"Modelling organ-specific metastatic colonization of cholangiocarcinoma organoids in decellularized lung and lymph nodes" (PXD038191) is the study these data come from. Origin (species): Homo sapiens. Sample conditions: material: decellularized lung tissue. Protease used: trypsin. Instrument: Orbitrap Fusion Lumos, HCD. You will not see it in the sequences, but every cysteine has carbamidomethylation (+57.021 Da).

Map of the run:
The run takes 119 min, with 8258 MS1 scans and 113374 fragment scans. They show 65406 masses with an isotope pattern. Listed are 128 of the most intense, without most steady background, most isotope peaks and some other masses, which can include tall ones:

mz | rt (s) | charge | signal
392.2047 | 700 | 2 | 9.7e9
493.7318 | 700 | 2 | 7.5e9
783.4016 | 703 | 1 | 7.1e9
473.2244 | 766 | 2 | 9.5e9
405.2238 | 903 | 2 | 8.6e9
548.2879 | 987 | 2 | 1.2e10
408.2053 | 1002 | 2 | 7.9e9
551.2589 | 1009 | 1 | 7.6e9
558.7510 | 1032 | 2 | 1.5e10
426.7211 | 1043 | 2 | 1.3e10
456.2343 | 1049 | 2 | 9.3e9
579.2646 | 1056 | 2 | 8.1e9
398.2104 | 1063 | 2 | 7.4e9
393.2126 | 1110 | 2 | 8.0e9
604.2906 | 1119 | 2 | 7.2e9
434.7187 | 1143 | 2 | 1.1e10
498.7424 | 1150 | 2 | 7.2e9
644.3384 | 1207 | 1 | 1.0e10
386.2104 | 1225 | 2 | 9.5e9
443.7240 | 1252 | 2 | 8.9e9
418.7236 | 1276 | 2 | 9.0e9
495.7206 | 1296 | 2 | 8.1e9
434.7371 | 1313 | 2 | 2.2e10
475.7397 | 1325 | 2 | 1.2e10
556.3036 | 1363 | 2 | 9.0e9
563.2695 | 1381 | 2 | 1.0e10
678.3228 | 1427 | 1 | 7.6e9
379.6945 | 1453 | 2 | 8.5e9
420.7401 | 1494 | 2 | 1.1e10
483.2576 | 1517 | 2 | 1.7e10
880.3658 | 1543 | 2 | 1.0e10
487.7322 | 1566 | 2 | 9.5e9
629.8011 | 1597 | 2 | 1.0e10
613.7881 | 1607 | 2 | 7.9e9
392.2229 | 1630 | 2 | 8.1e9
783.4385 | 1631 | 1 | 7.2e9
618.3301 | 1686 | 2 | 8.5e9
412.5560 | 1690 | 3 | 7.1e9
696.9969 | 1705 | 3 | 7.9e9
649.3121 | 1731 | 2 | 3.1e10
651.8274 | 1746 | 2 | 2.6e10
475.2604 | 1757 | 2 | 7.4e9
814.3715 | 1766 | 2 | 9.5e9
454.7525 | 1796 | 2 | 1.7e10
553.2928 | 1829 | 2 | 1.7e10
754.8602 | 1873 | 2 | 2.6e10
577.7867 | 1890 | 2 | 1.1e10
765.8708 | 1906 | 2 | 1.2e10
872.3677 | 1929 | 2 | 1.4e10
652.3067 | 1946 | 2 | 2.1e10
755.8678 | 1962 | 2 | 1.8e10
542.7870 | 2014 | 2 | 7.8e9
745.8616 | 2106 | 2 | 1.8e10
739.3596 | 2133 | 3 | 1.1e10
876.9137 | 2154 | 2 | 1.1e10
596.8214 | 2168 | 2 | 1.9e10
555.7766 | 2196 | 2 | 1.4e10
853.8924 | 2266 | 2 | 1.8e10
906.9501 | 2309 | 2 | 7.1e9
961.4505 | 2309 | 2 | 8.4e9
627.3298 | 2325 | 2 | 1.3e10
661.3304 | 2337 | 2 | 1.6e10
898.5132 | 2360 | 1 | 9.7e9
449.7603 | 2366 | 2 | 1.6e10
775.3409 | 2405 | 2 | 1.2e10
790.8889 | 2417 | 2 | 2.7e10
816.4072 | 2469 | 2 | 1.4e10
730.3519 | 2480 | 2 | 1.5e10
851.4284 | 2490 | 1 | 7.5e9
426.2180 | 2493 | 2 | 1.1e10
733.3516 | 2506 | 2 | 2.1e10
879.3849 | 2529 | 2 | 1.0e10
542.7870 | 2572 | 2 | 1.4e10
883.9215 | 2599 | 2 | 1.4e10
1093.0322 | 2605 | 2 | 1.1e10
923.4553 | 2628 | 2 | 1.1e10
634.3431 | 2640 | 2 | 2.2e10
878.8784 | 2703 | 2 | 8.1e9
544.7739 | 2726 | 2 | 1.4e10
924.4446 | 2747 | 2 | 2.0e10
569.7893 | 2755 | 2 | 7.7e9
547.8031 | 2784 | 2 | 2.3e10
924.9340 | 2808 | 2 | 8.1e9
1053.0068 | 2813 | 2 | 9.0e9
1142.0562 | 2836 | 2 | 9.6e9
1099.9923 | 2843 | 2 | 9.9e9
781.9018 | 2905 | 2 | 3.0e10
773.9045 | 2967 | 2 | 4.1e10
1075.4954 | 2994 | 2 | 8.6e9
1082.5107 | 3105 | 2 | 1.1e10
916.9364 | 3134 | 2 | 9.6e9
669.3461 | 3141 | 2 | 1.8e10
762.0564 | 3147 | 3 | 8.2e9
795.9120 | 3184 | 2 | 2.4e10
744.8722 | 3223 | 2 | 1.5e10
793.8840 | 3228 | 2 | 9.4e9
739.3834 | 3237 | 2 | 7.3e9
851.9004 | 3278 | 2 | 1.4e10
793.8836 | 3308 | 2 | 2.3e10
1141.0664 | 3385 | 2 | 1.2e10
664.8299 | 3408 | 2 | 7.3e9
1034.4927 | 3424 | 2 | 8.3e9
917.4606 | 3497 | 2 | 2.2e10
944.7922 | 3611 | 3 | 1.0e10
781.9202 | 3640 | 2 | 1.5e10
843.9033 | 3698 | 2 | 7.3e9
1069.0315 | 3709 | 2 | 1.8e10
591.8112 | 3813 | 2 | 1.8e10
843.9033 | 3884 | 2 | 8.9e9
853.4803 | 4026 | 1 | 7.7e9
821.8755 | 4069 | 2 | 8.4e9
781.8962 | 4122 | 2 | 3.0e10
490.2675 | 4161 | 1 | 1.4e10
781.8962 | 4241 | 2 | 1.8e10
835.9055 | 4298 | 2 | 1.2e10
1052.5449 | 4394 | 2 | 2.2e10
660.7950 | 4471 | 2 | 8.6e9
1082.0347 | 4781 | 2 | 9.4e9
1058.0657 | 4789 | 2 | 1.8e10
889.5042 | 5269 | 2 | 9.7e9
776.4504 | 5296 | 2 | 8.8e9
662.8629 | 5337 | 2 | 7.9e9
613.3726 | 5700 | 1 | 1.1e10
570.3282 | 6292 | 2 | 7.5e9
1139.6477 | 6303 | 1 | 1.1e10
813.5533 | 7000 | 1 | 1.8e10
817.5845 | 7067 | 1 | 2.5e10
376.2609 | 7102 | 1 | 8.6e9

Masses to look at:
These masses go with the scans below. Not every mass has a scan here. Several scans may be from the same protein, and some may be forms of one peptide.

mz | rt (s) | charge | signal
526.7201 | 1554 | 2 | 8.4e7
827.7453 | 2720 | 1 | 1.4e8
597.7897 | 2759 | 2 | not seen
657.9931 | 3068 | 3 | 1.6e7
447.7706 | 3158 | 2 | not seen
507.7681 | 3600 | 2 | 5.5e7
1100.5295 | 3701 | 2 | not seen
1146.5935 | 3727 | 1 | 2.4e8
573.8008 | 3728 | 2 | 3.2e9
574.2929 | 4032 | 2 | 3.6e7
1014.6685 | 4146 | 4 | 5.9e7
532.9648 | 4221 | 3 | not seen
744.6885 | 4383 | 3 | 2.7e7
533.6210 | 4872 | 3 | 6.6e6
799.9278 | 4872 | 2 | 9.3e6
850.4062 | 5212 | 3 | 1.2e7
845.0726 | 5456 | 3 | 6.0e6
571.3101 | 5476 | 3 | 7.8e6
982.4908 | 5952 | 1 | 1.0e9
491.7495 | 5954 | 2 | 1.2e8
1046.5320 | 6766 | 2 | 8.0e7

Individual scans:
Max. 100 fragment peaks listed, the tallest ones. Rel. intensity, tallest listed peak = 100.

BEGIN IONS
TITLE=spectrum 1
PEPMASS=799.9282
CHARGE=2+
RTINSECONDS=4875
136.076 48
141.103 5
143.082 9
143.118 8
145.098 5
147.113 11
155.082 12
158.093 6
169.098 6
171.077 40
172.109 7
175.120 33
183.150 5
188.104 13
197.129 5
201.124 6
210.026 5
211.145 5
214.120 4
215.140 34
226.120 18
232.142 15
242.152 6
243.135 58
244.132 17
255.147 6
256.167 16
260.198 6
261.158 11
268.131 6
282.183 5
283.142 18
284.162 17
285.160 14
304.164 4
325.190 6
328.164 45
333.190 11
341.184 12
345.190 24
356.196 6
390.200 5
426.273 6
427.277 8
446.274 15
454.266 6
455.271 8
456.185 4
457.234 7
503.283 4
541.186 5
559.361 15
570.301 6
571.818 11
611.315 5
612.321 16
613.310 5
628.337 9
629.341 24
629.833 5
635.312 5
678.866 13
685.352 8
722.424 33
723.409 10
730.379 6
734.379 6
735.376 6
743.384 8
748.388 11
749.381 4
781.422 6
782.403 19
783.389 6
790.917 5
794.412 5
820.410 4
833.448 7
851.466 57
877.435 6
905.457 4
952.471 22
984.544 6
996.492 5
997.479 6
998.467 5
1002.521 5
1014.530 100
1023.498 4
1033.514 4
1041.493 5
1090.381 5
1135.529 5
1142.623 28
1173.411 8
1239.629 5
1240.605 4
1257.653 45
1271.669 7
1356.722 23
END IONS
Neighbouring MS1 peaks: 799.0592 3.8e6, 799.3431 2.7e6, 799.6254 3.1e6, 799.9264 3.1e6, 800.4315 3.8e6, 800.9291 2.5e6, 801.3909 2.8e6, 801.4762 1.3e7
Peak annotations: 175.120 is y1; 232.142 is y2; 333.190 is y3; 446.274 is y4; 559.361 is y5; 722.424 is y6; 851.466 is y7; 1014.530 is y8; 1142.623 is y9; 571.818 is y9++; 1257.653 is y10; 1356.722 is y11; 678.866 is y11++; 743.384 is y12++; 243.135 is b2; 457.234 is b4; 748.388 is b6; 877.435 is b7; 158.093 is y1-NH3; 833.448 is y7-H2O; 734.379 is y12-H2O++; 730.379 is b6-H2O; 215.140 is a2; 790.917 is prec-H2O++; 244.132 is internal-N(+0.98)K; 136.076 is Y immonium
Candidates:
  LEVN(+0.98)KYQ(+0.98)YLLTGR (99%)

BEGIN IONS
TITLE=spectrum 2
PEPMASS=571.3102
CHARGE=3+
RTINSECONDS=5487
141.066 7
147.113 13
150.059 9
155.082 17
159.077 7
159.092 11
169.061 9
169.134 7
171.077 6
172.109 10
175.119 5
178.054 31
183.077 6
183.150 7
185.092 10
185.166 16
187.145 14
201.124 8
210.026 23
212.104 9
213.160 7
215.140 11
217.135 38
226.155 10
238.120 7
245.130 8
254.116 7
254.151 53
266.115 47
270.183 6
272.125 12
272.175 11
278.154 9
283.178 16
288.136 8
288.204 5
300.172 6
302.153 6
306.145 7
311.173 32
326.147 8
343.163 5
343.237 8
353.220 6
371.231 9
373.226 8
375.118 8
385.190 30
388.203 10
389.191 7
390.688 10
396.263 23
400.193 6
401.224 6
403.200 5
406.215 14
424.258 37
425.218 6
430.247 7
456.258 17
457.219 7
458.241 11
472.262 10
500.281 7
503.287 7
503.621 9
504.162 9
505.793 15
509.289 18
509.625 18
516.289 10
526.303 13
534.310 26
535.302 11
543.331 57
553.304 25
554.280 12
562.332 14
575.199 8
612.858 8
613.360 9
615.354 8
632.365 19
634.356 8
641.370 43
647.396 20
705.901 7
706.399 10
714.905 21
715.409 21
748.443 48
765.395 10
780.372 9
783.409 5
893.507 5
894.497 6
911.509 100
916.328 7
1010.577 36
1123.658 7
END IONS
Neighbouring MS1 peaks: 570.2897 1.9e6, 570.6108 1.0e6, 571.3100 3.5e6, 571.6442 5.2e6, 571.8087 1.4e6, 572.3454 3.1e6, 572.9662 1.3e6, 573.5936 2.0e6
Peak annotations: 147.113 is y1; 278.154 is y2; 406.215 is y3; 534.310 is y4; 647.396 is y5; 748.443 is y6; 911.509 is y7; 456.258 is y7++; 1010.577 is y8; 505.793 is y8++; 1123.658 is y9; 562.332 is y9++; 612.858 is y10++; 641.370 is y11++; 714.905 is y12++; 509.289 is y13+++; 783.409 is b14++; 388.203 is y3-H2O; 389.191 is y3-NH3; 632.365 is y11-H2O++; 705.901 is y12-H2O++; 169.061 is b2-H2O; 266.115 is b3-H2O; 159.077 is a2; 288.136 is internal-FGT-H2O; 302.153 is internal-GPF; 306.145 is internal-FGT; 343.237 is internal-TIK; 371.231 is internal-GTLV; 403.200 is internal-PFGT; 615.354 is internal-PFGTLV; 509.625 is y13+++ M+1; 613.360 is y10++ M+1; 706.399 is y12-H2O++ M+1; 715.409 is y12++ M+1
Candidates:
  EGPFGTLVYTIKQMK (99%)

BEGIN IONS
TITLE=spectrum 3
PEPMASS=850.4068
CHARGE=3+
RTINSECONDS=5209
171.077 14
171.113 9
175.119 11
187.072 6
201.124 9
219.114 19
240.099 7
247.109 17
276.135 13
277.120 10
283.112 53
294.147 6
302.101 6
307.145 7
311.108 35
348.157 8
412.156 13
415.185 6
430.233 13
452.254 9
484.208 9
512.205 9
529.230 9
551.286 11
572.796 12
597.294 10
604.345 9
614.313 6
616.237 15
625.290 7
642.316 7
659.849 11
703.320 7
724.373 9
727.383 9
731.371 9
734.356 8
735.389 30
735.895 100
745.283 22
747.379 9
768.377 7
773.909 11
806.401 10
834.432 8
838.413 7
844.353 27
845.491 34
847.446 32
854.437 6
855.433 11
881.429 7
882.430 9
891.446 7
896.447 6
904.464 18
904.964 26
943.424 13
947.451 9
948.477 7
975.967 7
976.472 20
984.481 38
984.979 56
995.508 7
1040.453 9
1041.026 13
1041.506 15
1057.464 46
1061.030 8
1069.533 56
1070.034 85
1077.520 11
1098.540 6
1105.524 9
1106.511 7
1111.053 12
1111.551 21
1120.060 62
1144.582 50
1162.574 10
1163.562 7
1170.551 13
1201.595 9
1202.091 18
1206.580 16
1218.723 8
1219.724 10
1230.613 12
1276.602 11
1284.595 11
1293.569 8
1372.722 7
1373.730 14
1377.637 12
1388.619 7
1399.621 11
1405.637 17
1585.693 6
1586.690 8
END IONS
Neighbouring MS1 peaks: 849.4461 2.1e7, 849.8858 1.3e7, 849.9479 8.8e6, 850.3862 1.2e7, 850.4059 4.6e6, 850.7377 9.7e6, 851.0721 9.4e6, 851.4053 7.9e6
Peak annotations: 175.119 is y1; 604.345 is y5; 845.491 is y7; 659.849 is y10++; 724.373 is y11++; 773.909 is y12++; 847.446 is y13++; 904.464 is y14++; 984.481 is y15++; 1041.026 is y16++; 1069.533 is y17++; 1120.060 is y18++; 1201.595 is y19++; 311.108 is b2; 412.156 is b3; 1144.582 is y9-H2O; 572.796 is y9-H2O++; 975.967 is y15-NH3++; 1061.030 is y17-NH3++; 1111.053 is y18-H2O++; 1111.551 is y18-NH3++; 247.109 is b2-CH4SO; 348.157 is b3-CH4SO; 844.353 is b13-NH3++; 283.112 is a2; 430.233 is internal-TLSQ; 904.964 is y14++ M+1; 984.979 is y15++ M+1; 1070.034 is y17++ M+1; 1202.091 is y19++ M+1
Candidates:
  M(+15.99)YTGLCNFVERW(+15.99)DQLTLSQR (70%)
  anything else (30%)

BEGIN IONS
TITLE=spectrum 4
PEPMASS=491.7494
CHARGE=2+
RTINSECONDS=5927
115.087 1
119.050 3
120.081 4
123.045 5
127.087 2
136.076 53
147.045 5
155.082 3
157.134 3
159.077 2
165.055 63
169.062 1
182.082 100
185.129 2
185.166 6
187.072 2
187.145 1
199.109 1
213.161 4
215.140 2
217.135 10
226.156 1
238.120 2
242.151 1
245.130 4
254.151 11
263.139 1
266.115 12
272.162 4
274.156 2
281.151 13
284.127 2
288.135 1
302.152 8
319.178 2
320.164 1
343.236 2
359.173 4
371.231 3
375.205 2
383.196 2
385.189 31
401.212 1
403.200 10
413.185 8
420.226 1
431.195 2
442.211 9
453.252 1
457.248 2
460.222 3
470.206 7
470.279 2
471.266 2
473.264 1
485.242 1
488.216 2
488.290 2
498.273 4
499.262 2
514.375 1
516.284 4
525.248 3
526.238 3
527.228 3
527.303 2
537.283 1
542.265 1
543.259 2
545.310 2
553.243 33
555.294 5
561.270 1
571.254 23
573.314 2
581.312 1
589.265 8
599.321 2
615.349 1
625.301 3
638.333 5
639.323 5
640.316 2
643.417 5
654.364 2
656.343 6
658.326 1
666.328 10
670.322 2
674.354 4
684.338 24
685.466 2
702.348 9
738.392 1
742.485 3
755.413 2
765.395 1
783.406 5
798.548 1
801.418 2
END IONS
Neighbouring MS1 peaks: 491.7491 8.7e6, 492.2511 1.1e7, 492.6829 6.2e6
Peak annotations: 182.082 is y1; 281.151 is y2; 187.072 is b2; 284.127 is b3; 431.195 is b4; 488.216 is b5; 589.265 is b6; 702.348 is b7; 801.418 is b8; 263.139 is y2-H2O; 169.062 is b2-H2O; 266.115 is b3-H2O; 413.185 is b4-H2O; 470.206 is b5-H2O; 571.254 is b6-H2O; 684.338 is b7-H2O; 783.406 is b8-H2O; 159.077 is a2; 403.200 is a4; 460.222 is a5; 561.270 is a6; 674.354 is a7; 127.087 is internal-GP-CO; 155.082 is internal-GP; 185.166 is internal-LV-CO; 187.145 is internal-TL-CO; 213.161 is internal-LV; 215.140 is internal-TL; 217.135 is internal-PF-CO; 245.130 is internal-PF; 254.151 is internal-GTL-H2O; 272.162 is internal-GTL; 302.152 is internal-GPF; 359.173 is internal-GPFG; 371.231 is internal-GTLV; 516.284 is internal-PFGTL; 615.349 is internal-PFGTLV; 120.081 is F immonium; 136.076 is Y immonium
Candidates:
  EGPFGTLVY (99%)

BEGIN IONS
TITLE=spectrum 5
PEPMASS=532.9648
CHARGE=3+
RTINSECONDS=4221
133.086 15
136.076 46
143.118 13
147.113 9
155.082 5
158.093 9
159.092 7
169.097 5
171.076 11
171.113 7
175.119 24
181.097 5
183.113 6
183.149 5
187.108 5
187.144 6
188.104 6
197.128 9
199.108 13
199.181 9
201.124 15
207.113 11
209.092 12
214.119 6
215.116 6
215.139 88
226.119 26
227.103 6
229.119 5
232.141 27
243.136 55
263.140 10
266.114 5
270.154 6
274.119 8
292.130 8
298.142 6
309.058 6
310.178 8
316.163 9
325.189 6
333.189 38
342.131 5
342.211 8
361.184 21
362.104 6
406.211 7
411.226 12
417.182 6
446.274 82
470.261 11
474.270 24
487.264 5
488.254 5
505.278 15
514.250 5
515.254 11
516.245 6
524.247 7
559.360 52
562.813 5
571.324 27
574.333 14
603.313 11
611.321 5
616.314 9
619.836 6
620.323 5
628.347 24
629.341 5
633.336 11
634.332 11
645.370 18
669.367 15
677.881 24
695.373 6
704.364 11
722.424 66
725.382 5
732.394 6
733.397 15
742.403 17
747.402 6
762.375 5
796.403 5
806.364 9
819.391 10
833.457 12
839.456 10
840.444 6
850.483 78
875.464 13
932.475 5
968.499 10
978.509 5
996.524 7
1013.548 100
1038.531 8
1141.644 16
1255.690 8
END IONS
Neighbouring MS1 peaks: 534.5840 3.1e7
Compared with scan 1, this peptide measures about 1.97 Da lighter. Recurring here: that scan's b2, y1, y2, y3, y4, y5 and y6. Moved by the same mass, divided by the ion's charge: scan 1's b7 to 875.464, y10 to 1255.690, y11++ to 677.881, y12++ to 742.403.
Peak annotations: 175.119 is y1; 232.141 is y2; 333.189 is y3; 446.274 is y4; 559.360 is y5; 722.424 is y6; 850.483 is y7; 1013.548 is y8; 1141.644 is y9; 571.324 is y9++; 1255.690 is y10; 628.347 is y10++; 677.881 is y11++; 742.403 is y12++; 243.136 is b2; 747.402 is b6; 875.464 is b7; 1038.531 is b8; 158.093 is y1-NH3; 215.116 is y2-NH3; 316.163 is y3-NH3; 833.457 is y7-NH3; 996.524 is y8-NH3; 562.813 is y9-NH3++; 619.836 is y10-NH3++; 669.367 is y11-NH3++; 733.397 is y12-H2O++; 215.139 is a2; 201.124 is internal-EV-CO; 214.119 is internal-VN; 229.119 is internal-EV; 292.130 is internal-YQ; 406.211 is internal-NKY; 505.278 is internal-VNKY; 136.076 is Y immonium
Candidates:
  LEVNKYQYLLTGR (99%)

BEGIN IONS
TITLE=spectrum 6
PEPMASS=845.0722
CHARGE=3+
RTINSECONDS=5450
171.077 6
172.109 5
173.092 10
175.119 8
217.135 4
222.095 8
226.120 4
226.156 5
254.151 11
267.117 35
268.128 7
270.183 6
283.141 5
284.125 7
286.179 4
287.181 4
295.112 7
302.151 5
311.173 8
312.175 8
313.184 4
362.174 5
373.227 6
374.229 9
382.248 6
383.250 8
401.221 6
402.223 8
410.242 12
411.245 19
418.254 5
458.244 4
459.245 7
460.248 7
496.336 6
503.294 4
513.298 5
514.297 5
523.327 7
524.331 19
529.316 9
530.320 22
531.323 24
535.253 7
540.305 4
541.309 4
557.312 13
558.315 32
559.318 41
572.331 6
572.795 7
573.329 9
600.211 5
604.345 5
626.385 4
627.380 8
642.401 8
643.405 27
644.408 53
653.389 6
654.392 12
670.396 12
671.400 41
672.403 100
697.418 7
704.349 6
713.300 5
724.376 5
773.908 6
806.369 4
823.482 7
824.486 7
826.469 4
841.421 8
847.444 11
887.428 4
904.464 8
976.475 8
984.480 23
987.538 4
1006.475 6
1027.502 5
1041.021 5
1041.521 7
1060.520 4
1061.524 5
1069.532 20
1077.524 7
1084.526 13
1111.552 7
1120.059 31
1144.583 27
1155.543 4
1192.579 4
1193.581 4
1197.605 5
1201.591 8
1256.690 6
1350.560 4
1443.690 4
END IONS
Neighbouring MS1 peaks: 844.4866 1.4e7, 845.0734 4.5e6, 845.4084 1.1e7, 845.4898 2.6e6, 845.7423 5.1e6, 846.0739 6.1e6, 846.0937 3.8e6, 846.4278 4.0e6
Peak annotations: 175.119 is y1; 503.294 is y4; 604.345 is y5; 724.376 is y11++; 773.908 is y12++; 847.444 is y13++; 904.464 is y14++; 984.480 is y15++; 1041.021 is y16++; 1069.532 is y17++; 1120.059 is y18++; 1201.591 is y19++; 295.112 is b2; 1144.583 is y9-H2O; 572.795 is y9-H2O++; 1060.520 is y17-H2O++; 1111.552 is y18-NH3++; 1192.579 is y19-H2O++; 267.117 is a2; 1041.521 is y16++ M+1
Candidates:
  MYTGLCNFVERW(+15.99)DQLTLSQR (70%)
  anything else (30%)

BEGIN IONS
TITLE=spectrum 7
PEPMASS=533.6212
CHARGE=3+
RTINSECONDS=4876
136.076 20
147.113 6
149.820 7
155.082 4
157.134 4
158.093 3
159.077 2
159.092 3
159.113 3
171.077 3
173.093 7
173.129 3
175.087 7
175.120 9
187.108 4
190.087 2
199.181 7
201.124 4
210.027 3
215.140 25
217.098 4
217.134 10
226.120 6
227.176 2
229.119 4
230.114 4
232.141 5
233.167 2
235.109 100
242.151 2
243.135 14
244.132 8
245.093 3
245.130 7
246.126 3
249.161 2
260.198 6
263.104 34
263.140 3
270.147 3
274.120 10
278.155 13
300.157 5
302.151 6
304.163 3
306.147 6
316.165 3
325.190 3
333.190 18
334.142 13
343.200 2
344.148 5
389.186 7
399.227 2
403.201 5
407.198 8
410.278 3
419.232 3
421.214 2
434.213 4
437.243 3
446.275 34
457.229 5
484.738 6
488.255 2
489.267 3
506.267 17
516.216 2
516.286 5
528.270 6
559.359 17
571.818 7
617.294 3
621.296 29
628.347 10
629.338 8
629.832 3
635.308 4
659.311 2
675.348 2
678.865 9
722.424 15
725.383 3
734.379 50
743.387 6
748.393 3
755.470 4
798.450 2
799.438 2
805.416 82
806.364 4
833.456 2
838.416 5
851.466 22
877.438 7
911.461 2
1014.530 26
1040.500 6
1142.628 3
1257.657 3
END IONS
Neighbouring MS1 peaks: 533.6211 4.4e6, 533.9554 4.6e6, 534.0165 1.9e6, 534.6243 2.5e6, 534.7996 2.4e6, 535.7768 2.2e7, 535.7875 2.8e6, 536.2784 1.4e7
Same neutral mass as scan 1, in a different charge state and at about the same time. The peaks in common include scan 1's y6, y7, y8, y9, y9++, y10, y11++ and y12++.
Peak annotations: 175.120 is y1; 232.141 is y2; 333.190 is y3; 446.275 is y4; 559.359 is y5; 722.424 is y6; 851.466 is y7; 1014.530 is y8; 1142.628 is y9; 571.818 is y9++; 1257.657 is y10; 678.865 is y11++; 743.387 is y12++; 243.135 is b2; 457.229 is b4; 748.393 is b6; 877.438 is b7; 1040.500 is b8; 158.093 is y1-NH3; 316.165 is y3-NH3; 833.456 is y7-H2O; 734.379 is y12-H2O++; 215.140 is a2; 343.200 is internal-VN(+0.98)K; 344.148 is internal-EVN(+0.98); 407.198 is internal-N(+0.98)KY; 506.267 is internal-VN(+0.98)KY; 136.076 is Y immonium
Candidates:
  LEVN(+0.98)KYQ(+0.98)YLLTGR (99%)

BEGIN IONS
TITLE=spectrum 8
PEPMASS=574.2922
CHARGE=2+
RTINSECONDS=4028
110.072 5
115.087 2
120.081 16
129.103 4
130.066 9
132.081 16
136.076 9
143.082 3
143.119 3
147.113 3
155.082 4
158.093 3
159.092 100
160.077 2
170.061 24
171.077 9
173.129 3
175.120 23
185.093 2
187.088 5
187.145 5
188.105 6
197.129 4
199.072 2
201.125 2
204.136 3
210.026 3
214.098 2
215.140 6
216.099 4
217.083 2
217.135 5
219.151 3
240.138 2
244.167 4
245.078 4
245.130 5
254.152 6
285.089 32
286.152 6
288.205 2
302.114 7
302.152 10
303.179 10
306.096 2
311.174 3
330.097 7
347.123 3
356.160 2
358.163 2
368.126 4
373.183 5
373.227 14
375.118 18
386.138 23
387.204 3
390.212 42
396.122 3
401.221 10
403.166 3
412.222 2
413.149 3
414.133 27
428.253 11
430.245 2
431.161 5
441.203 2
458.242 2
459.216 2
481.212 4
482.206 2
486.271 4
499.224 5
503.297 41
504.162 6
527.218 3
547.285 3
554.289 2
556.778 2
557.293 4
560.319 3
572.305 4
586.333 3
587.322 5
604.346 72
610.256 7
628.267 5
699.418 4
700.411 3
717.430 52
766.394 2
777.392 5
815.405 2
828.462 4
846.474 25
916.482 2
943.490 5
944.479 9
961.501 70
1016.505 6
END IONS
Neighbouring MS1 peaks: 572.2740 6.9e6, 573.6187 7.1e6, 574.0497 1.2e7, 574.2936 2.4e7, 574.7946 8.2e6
Peak annotations: 175.120 is y1; 303.179 is y2; 390.212 is y3; 503.297 is y4; 604.346 is y5; 717.430 is y6; 846.474 is y7; 961.501 is y8; 302.114 is b2; 431.161 is b3; 158.093 is y1-NH3; 286.152 is y2-NH3; 373.183 is y3-NH3; 486.271 is y4-NH3; 586.333 is y5-H2O; 587.322 is y5-NH3; 699.418 is y6-H2O; 828.462 is y7-H2O; 943.490 is y8-H2O; 944.479 is y8-NH3; 413.149 is b3-H2O; 414.133 is b3-NH3; 527.218 is b4-NH3; 628.267 is b5-NH3; 403.166 is a3; 173.129 is internal-LS-CO; 187.145 is internal-LT-CO; 188.105 is internal-SQ-CO; 197.129 is internal-LT-H2O; 201.125 is internal-LS; 215.140 is internal-LT; 216.099 is internal-SQ; 217.083 is internal-DQ(+0.98)-CO; 245.078 is internal-DQ(+0.98); 358.163 is internal-DQ(+0.98)L; 159.092 is W immonium
Candidates:
  WDQ(+0.98)LTLSQR (99%)

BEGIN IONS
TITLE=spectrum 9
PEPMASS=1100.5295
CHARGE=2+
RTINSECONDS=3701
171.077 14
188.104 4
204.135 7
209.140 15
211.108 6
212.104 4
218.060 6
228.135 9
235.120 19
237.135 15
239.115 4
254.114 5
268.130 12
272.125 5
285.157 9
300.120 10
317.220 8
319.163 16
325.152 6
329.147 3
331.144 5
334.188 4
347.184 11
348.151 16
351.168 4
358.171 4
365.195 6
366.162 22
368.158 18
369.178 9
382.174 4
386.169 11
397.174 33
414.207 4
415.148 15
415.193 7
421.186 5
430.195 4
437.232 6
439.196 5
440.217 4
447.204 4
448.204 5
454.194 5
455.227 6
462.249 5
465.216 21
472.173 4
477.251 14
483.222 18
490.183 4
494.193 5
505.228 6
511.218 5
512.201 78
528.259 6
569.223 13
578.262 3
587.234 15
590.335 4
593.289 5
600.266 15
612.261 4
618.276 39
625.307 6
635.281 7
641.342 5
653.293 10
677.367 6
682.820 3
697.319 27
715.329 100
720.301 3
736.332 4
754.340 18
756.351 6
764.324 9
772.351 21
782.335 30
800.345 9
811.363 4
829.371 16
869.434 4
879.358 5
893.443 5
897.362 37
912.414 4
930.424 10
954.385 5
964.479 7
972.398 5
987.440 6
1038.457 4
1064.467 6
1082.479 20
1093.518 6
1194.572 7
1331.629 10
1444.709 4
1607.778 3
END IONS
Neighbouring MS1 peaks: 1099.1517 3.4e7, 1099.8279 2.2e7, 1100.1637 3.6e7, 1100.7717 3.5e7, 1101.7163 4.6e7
Peak annotations: 317.220 is y3; 477.251 is y4; 590.335 is y5; 677.367 is y6; 893.443 is y8; 964.479 is y9; 1093.518 is y10; 1194.572 is y11; 1331.629 is y12; 1444.709 is y13; 1607.778 is y14; 366.162 is b3; 593.289 is b5; 756.351 is b6; 869.434 is b7; 348.151 is b3-H2O
Candidates:
  MPHVQYIHTEASESLCGLK (90%)

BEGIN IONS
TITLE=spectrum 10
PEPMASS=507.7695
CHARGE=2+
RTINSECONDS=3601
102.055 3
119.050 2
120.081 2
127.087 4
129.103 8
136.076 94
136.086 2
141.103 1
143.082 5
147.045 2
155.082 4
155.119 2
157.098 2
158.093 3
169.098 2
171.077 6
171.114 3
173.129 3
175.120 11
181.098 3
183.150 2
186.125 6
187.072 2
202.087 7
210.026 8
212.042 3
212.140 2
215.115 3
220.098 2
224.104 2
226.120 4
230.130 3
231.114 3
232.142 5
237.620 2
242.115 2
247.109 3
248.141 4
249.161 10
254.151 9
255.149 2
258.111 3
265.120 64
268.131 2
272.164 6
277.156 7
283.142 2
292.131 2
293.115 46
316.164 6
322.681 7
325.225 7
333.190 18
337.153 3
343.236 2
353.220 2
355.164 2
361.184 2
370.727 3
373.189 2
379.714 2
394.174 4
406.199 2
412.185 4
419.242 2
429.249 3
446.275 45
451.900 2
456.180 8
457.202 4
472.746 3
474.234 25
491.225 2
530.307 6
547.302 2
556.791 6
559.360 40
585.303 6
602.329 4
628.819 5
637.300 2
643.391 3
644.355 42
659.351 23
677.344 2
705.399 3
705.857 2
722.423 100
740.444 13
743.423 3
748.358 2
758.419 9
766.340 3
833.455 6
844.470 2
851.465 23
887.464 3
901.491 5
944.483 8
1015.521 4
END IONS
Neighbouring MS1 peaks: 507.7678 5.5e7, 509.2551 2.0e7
Against scan 7, the neutral mass is about 584.32 Da lighter. Shared peaks include that scan's y1, y2, y3, y4, y5, y6 and y7. Moved by the same mass: scan 7's b7 to 293.115 (b2 here), b8 to 456.180 (b3 here).
Peak annotations: 175.120 is y1; 232.142 is y2; 333.190 is y3; 446.275 is y4; 559.360 is y5; 722.423 is y6; 851.465 is y7; 293.115 is b2; 456.180 is b3; 158.093 is y1-NH3; 215.115 is y2-NH3; 316.164 is y3-NH3; 429.249 is y4-NH3; 705.399 is y6-NH3; 833.455 is y7-H2O; 265.120 is a2; 249.161 is internal-YL-CO; 254.151 is internal-LTG-H2O; 272.164 is internal-LTG; 277.156 is internal-YL; 406.199 is internal-Q(+0.98)YL; 136.076 is Y immonium
Candidates:
  YQ(+0.98)YLLTGR (99%)

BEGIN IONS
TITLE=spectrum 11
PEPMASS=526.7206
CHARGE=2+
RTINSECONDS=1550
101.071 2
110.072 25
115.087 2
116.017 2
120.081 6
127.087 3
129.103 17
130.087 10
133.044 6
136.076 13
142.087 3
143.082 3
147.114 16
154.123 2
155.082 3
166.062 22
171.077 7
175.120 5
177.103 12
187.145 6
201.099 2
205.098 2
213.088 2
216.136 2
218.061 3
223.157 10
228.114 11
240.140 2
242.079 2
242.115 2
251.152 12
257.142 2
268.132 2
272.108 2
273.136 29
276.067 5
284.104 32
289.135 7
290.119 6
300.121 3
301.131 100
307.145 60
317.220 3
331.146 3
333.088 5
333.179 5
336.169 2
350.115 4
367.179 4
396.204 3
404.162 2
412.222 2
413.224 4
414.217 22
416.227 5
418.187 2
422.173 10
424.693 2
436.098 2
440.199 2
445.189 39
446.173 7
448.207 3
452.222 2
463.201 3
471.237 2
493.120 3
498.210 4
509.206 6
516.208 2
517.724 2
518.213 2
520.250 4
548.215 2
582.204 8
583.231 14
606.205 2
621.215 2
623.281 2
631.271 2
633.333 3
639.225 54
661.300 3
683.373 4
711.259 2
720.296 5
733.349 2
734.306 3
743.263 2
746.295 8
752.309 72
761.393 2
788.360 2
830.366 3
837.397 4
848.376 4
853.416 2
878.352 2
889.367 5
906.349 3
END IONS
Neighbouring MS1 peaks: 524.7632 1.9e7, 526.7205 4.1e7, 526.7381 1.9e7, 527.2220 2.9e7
Peak annotations: 147.114 is y1; 307.145 is y2; 422.173 is y3; 582.204 is y4; 639.225 is y5; 752.309 is y6; 889.367 is y7; 445.189 is y7++; 301.131 is b2; 414.217 is b3; 471.237 is b4; 631.271 is b5; 746.295 is b6; 129.103 is y1-H2O; 130.087 is y1-NH3; 289.135 is y2-H2O; 290.119 is y2-NH3; 404.162 is y3-H2O; 396.204 is b3-H2O; 273.136 is a2; 518.213 is prec-NH3++; 218.061 is internal-GC; 223.157 is internal-HL-CO; 251.152 is internal-HL; 276.067 is internal-CN(+0.98); 331.146 is internal-LGC; 333.088 is internal-GCN(+0.98); 436.098 is internal-CN(+0.98)C; 446.173 is internal-LGCN(+0.98); 493.120 is internal-GCN(+0.98)C; 110.072 is H immonium; 133.044 is C(cam) immonium; 136.076 is Y immonium
Candidates:
  YHLGCN(+0.98)CK (99%)

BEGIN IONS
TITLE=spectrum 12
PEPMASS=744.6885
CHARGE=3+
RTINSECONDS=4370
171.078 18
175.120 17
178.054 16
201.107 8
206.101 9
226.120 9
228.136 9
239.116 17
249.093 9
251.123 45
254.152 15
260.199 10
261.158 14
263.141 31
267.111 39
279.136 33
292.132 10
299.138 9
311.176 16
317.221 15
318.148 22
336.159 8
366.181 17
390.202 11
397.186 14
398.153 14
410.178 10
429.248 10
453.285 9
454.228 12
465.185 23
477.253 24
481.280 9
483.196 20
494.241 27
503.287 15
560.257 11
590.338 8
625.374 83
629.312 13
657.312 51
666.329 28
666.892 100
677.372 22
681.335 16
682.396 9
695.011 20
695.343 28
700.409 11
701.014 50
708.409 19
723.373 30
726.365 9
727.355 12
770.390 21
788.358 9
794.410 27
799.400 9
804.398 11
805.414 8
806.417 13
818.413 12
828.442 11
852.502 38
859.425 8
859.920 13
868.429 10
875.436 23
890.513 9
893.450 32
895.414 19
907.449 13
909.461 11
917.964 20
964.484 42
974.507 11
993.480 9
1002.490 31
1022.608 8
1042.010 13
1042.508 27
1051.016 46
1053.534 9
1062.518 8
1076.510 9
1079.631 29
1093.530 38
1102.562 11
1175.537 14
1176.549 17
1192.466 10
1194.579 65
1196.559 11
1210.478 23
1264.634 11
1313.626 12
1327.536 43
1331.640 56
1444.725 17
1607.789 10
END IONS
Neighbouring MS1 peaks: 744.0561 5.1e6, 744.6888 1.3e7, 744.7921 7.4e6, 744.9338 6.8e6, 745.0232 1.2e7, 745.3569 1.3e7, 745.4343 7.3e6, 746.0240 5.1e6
Peak annotations: none
Candidates: none found

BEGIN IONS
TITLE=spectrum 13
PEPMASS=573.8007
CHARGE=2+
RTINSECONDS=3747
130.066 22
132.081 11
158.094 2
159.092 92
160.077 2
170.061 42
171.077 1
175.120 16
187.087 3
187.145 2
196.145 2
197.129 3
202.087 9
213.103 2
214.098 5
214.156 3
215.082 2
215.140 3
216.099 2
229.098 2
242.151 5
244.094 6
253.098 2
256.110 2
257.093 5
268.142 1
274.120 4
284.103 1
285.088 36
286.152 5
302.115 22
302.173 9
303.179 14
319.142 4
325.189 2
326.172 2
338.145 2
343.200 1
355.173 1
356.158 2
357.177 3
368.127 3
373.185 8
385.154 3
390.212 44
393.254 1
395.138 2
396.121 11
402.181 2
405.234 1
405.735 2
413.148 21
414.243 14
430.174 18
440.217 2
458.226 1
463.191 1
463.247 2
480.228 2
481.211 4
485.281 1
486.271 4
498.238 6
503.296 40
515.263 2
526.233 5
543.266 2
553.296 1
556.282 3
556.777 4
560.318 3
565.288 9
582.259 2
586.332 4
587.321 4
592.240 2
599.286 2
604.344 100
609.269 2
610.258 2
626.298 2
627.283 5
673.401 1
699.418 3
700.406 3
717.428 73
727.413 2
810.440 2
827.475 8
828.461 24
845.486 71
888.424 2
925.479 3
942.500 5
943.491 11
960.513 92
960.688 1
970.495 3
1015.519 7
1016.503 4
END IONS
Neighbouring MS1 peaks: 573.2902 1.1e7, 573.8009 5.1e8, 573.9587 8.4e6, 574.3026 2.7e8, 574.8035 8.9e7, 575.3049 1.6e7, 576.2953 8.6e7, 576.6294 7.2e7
Compared with scan 8, this peptide measures about 0.98 Da lighter. The peaks in common include scan 8's b2, y1, y2, y3, y4, y5 and y6. Moved by the same mass: that scan's b3 to 430.174, y7 to 845.486, y8 to 960.513.
Peak annotations: 175.120 is y1; 303.179 is y2; 390.212 is y3; 503.296 is y4; 604.344 is y5; 717.428 is y6; 845.486 is y7; 960.513 is y8; 302.115 is b2; 430.174 is b3; 158.094 is y1-NH3; 286.152 is y2-NH3; 373.185 is y3-NH3; 485.281 is y4-H2O; 486.271 is y4-NH3; 586.332 is y5-H2O; 587.321 is y5-NH3; 699.418 is y6-H2O; 700.406 is y6-NH3; 827.475 is y7-H2O; 828.461 is y7-NH3; 414.243 is y7-H2O++; 942.500 is y8-H2O; 943.491 is y8-NH3; 284.103 is b2-H2O; 413.148 is b3-NH3; 526.233 is b4-NH3; 626.298 is b5-H2O; 627.283 is b5-NH3; 274.120 is a2; 402.181 is a3; 565.288 is prec-NH3++; 187.145 is internal-LT-CO; 197.129 is internal-LT-H2O; 214.156 is internal-QL-CO; 215.140 is internal-LT; 216.099 is internal-SQ; 242.151 is internal-QL; 244.094 is internal-DQ; 302.173 is internal-TLS; 325.189 is internal-QLT-H2O; 343.200 is internal-QLT; 357.177 is internal-DQL; 458.226 is internal-DQLT; 159.092 is W immonium
Candidates:
  WDQLTLSQR (99%)

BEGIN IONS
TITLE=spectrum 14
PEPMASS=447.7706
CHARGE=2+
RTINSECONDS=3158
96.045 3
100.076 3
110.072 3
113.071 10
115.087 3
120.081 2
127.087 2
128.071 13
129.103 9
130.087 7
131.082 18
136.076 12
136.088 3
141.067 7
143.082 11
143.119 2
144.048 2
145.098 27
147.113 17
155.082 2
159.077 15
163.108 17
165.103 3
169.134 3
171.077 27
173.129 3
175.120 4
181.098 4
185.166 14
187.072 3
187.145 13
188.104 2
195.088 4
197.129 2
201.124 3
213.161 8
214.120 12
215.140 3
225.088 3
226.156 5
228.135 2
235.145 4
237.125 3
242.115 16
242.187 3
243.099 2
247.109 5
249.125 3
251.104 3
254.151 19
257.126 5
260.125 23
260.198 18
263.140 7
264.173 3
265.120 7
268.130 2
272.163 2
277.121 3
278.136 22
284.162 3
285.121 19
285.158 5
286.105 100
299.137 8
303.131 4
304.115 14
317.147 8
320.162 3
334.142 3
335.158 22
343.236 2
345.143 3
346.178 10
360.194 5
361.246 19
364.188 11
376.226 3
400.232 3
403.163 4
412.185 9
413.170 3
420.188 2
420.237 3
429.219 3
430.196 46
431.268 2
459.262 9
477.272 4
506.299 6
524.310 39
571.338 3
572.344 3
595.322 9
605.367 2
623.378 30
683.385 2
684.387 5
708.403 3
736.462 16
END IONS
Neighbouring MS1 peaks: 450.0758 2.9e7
Peak annotations: 147.113 is y1; 260.198 is y2; 361.246 is y3; 524.310 is y4; 623.378 is y5; 736.462 is y6; 159.077 is b2; 272.163 is b3; 129.103 is y1-H2O; 130.087 is y1-NH3; 242.187 is y2-H2O; 343.236 is y3-H2O; 506.299 is y4-H2O; 605.367 is y5-H2O; 141.067 is b2-H2O; 254.151 is b3-H2O; 131.082 is a2; 346.178 is internal-VYT-H2O; 364.188 is internal-VYT; 376.226 is internal-LVY; 477.272 is internal-TLVY; 136.076 is Y immonium
Candidates:
  GTLVYTIK (99%)

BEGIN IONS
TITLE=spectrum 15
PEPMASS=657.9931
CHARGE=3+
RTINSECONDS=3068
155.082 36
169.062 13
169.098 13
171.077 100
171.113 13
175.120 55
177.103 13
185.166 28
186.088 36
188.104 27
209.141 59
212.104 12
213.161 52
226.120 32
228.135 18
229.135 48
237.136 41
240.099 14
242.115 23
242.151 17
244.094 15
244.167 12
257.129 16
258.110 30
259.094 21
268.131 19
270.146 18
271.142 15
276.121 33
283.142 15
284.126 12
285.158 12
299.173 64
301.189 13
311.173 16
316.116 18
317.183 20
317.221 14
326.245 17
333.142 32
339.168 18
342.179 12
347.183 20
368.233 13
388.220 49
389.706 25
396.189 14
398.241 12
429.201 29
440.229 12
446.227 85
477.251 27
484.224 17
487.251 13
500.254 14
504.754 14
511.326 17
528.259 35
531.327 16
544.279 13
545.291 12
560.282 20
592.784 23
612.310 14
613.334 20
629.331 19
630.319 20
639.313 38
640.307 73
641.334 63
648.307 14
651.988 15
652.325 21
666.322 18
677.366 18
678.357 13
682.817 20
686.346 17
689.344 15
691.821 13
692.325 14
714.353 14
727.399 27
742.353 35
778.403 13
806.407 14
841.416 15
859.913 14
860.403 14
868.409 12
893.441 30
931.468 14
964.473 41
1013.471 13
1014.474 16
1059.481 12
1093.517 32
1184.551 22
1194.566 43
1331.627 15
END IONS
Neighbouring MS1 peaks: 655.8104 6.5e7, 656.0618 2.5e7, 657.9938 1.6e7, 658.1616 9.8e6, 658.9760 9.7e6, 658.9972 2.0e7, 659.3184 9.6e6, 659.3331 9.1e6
Compared with scan 9, the neutral mass is about 228.09 Da lighter. Shared peaks include scan 9's y3, y4, y6, y8, y9, y10, y11 and y12. Shifted by that mass: scan 9's b6 to 528.259 (b4 here), b7 to 641.334 (b5 here).
Peak annotations: 317.221 is y3; 477.251 is y4; 677.366 is y6; 806.407 is y7; 893.441 is y8; 964.473 is y9; 1093.517 is y10; 1194.566 is y11; 1331.627 is y12; 666.322 is y12++; 868.409 is y15++; 612.310 is y16+++; 237.136 is b2; 528.259 is b4; 641.334 is b5; 778.403 is b6; 389.706 is b6++; 440.229 is b7++; 504.754 is b8++; 648.307 is b11++; 691.821 is b12++; 714.353 is y13-NH3++; 859.913 is y15-NH3++; 347.183 is b3-H2O; 682.817 is b12-H2O++; 209.141 is a2; 651.988 is prec-H2O+++; 652.325 is prec-NH3+++; 692.325 is b12++ M+1
Candidates:
  HVQYIHTEASESLCGLK (99%)

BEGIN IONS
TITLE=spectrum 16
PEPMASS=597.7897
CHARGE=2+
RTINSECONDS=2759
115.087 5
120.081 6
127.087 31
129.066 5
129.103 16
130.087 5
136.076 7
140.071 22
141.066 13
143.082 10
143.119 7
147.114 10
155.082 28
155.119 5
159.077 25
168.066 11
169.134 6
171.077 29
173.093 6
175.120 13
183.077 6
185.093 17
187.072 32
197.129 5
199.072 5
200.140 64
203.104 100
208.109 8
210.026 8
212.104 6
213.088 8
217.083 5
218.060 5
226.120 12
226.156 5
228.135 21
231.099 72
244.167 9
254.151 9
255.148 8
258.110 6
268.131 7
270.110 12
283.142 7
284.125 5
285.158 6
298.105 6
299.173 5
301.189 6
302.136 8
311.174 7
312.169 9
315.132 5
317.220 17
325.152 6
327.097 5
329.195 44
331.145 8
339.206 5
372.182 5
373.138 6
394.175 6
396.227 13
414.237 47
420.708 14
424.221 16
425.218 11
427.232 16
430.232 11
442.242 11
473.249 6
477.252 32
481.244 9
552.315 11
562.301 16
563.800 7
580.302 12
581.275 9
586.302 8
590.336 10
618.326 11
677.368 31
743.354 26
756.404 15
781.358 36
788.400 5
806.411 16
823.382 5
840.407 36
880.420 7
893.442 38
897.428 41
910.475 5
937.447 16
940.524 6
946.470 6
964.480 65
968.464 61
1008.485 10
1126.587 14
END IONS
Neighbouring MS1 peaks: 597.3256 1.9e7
Relative to scan 15, the neutral mass is about 777.39 Da lighter. Shared peaks include that scan's y3, y4, y6, y7, y8 and y9.
Peak annotations: 147.114 is y1; 317.220 is y3; 477.252 is y4; 590.336 is y5; 677.368 is y6; 806.411 is y7; 893.442 is y8; 964.480 is y9; 231.099 is b2; 302.136 is b3; 129.103 is y1-H2O; 130.087 is y1-NH3; 788.400 is y7-H2O; 946.470 is y9-H2O; 213.088 is b2-H2O; 284.125 is b3-H2O; 203.104 is a2; 331.145 is internal-LCG
Candidates:
  TEASESLCGLK (99%)

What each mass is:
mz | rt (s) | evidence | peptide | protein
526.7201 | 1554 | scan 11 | YHLGCN(+0.98)CK | TIMP3
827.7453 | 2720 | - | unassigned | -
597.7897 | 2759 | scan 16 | TEASESLCGLK | TIMP3
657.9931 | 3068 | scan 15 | HVQYIHTEASESLCGLK | TIMP3
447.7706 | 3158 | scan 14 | GTLVYTIK | TIMP3
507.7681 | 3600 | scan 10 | YQ(+0.98)YLLTGR | TIMP3
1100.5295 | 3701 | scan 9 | MPHVQYIHTEASESLCGLK | TIMP3
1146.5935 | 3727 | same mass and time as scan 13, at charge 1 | WDQLTLSQR | TIMP3
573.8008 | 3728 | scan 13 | WDQLTLSQR | TIMP3
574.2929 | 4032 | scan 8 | WDQ(+0.98)LTLSQR | TIMP3
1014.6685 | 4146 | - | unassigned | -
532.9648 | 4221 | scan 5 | LEVNKYQYLLTGR | TIMP3
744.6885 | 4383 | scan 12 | unassigned | -
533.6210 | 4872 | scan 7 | LEVN(+0.98)KYQ(+0.98)YLLTGR | TIMP3
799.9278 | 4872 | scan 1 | LEVN(+0.98)KYQ(+0.98)YLLTGR | TIMP3
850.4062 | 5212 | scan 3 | M(+15.99)YTGLCNFVERW(+15.99)DQLTLSQR (uncertain) | TIMP3, if the peptide is right
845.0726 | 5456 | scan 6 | MYTGLCNFVERW(+15.99)DQLTLSQR (uncertain) | TIMP3, if the peptide is right
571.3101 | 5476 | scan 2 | EGPFGTLVYTIKQMK | TIMP3
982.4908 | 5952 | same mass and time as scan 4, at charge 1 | EGPFGTLVY | TIMP3
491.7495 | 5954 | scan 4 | EGPFGTLVY | TIMP3
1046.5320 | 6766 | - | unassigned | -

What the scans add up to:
- Scans 1, 2, 4, 5, 7, 8, 9, 10, 11, 13, 14, 15 and 16: 10 peptides of Metalloproteinase inhibitor 3 (TIMP3, P35625). These scans cover residues 54-68, 76-107, 124-132 and 139-146 of its 211 residues. Scans 3 and 6 may belong here too.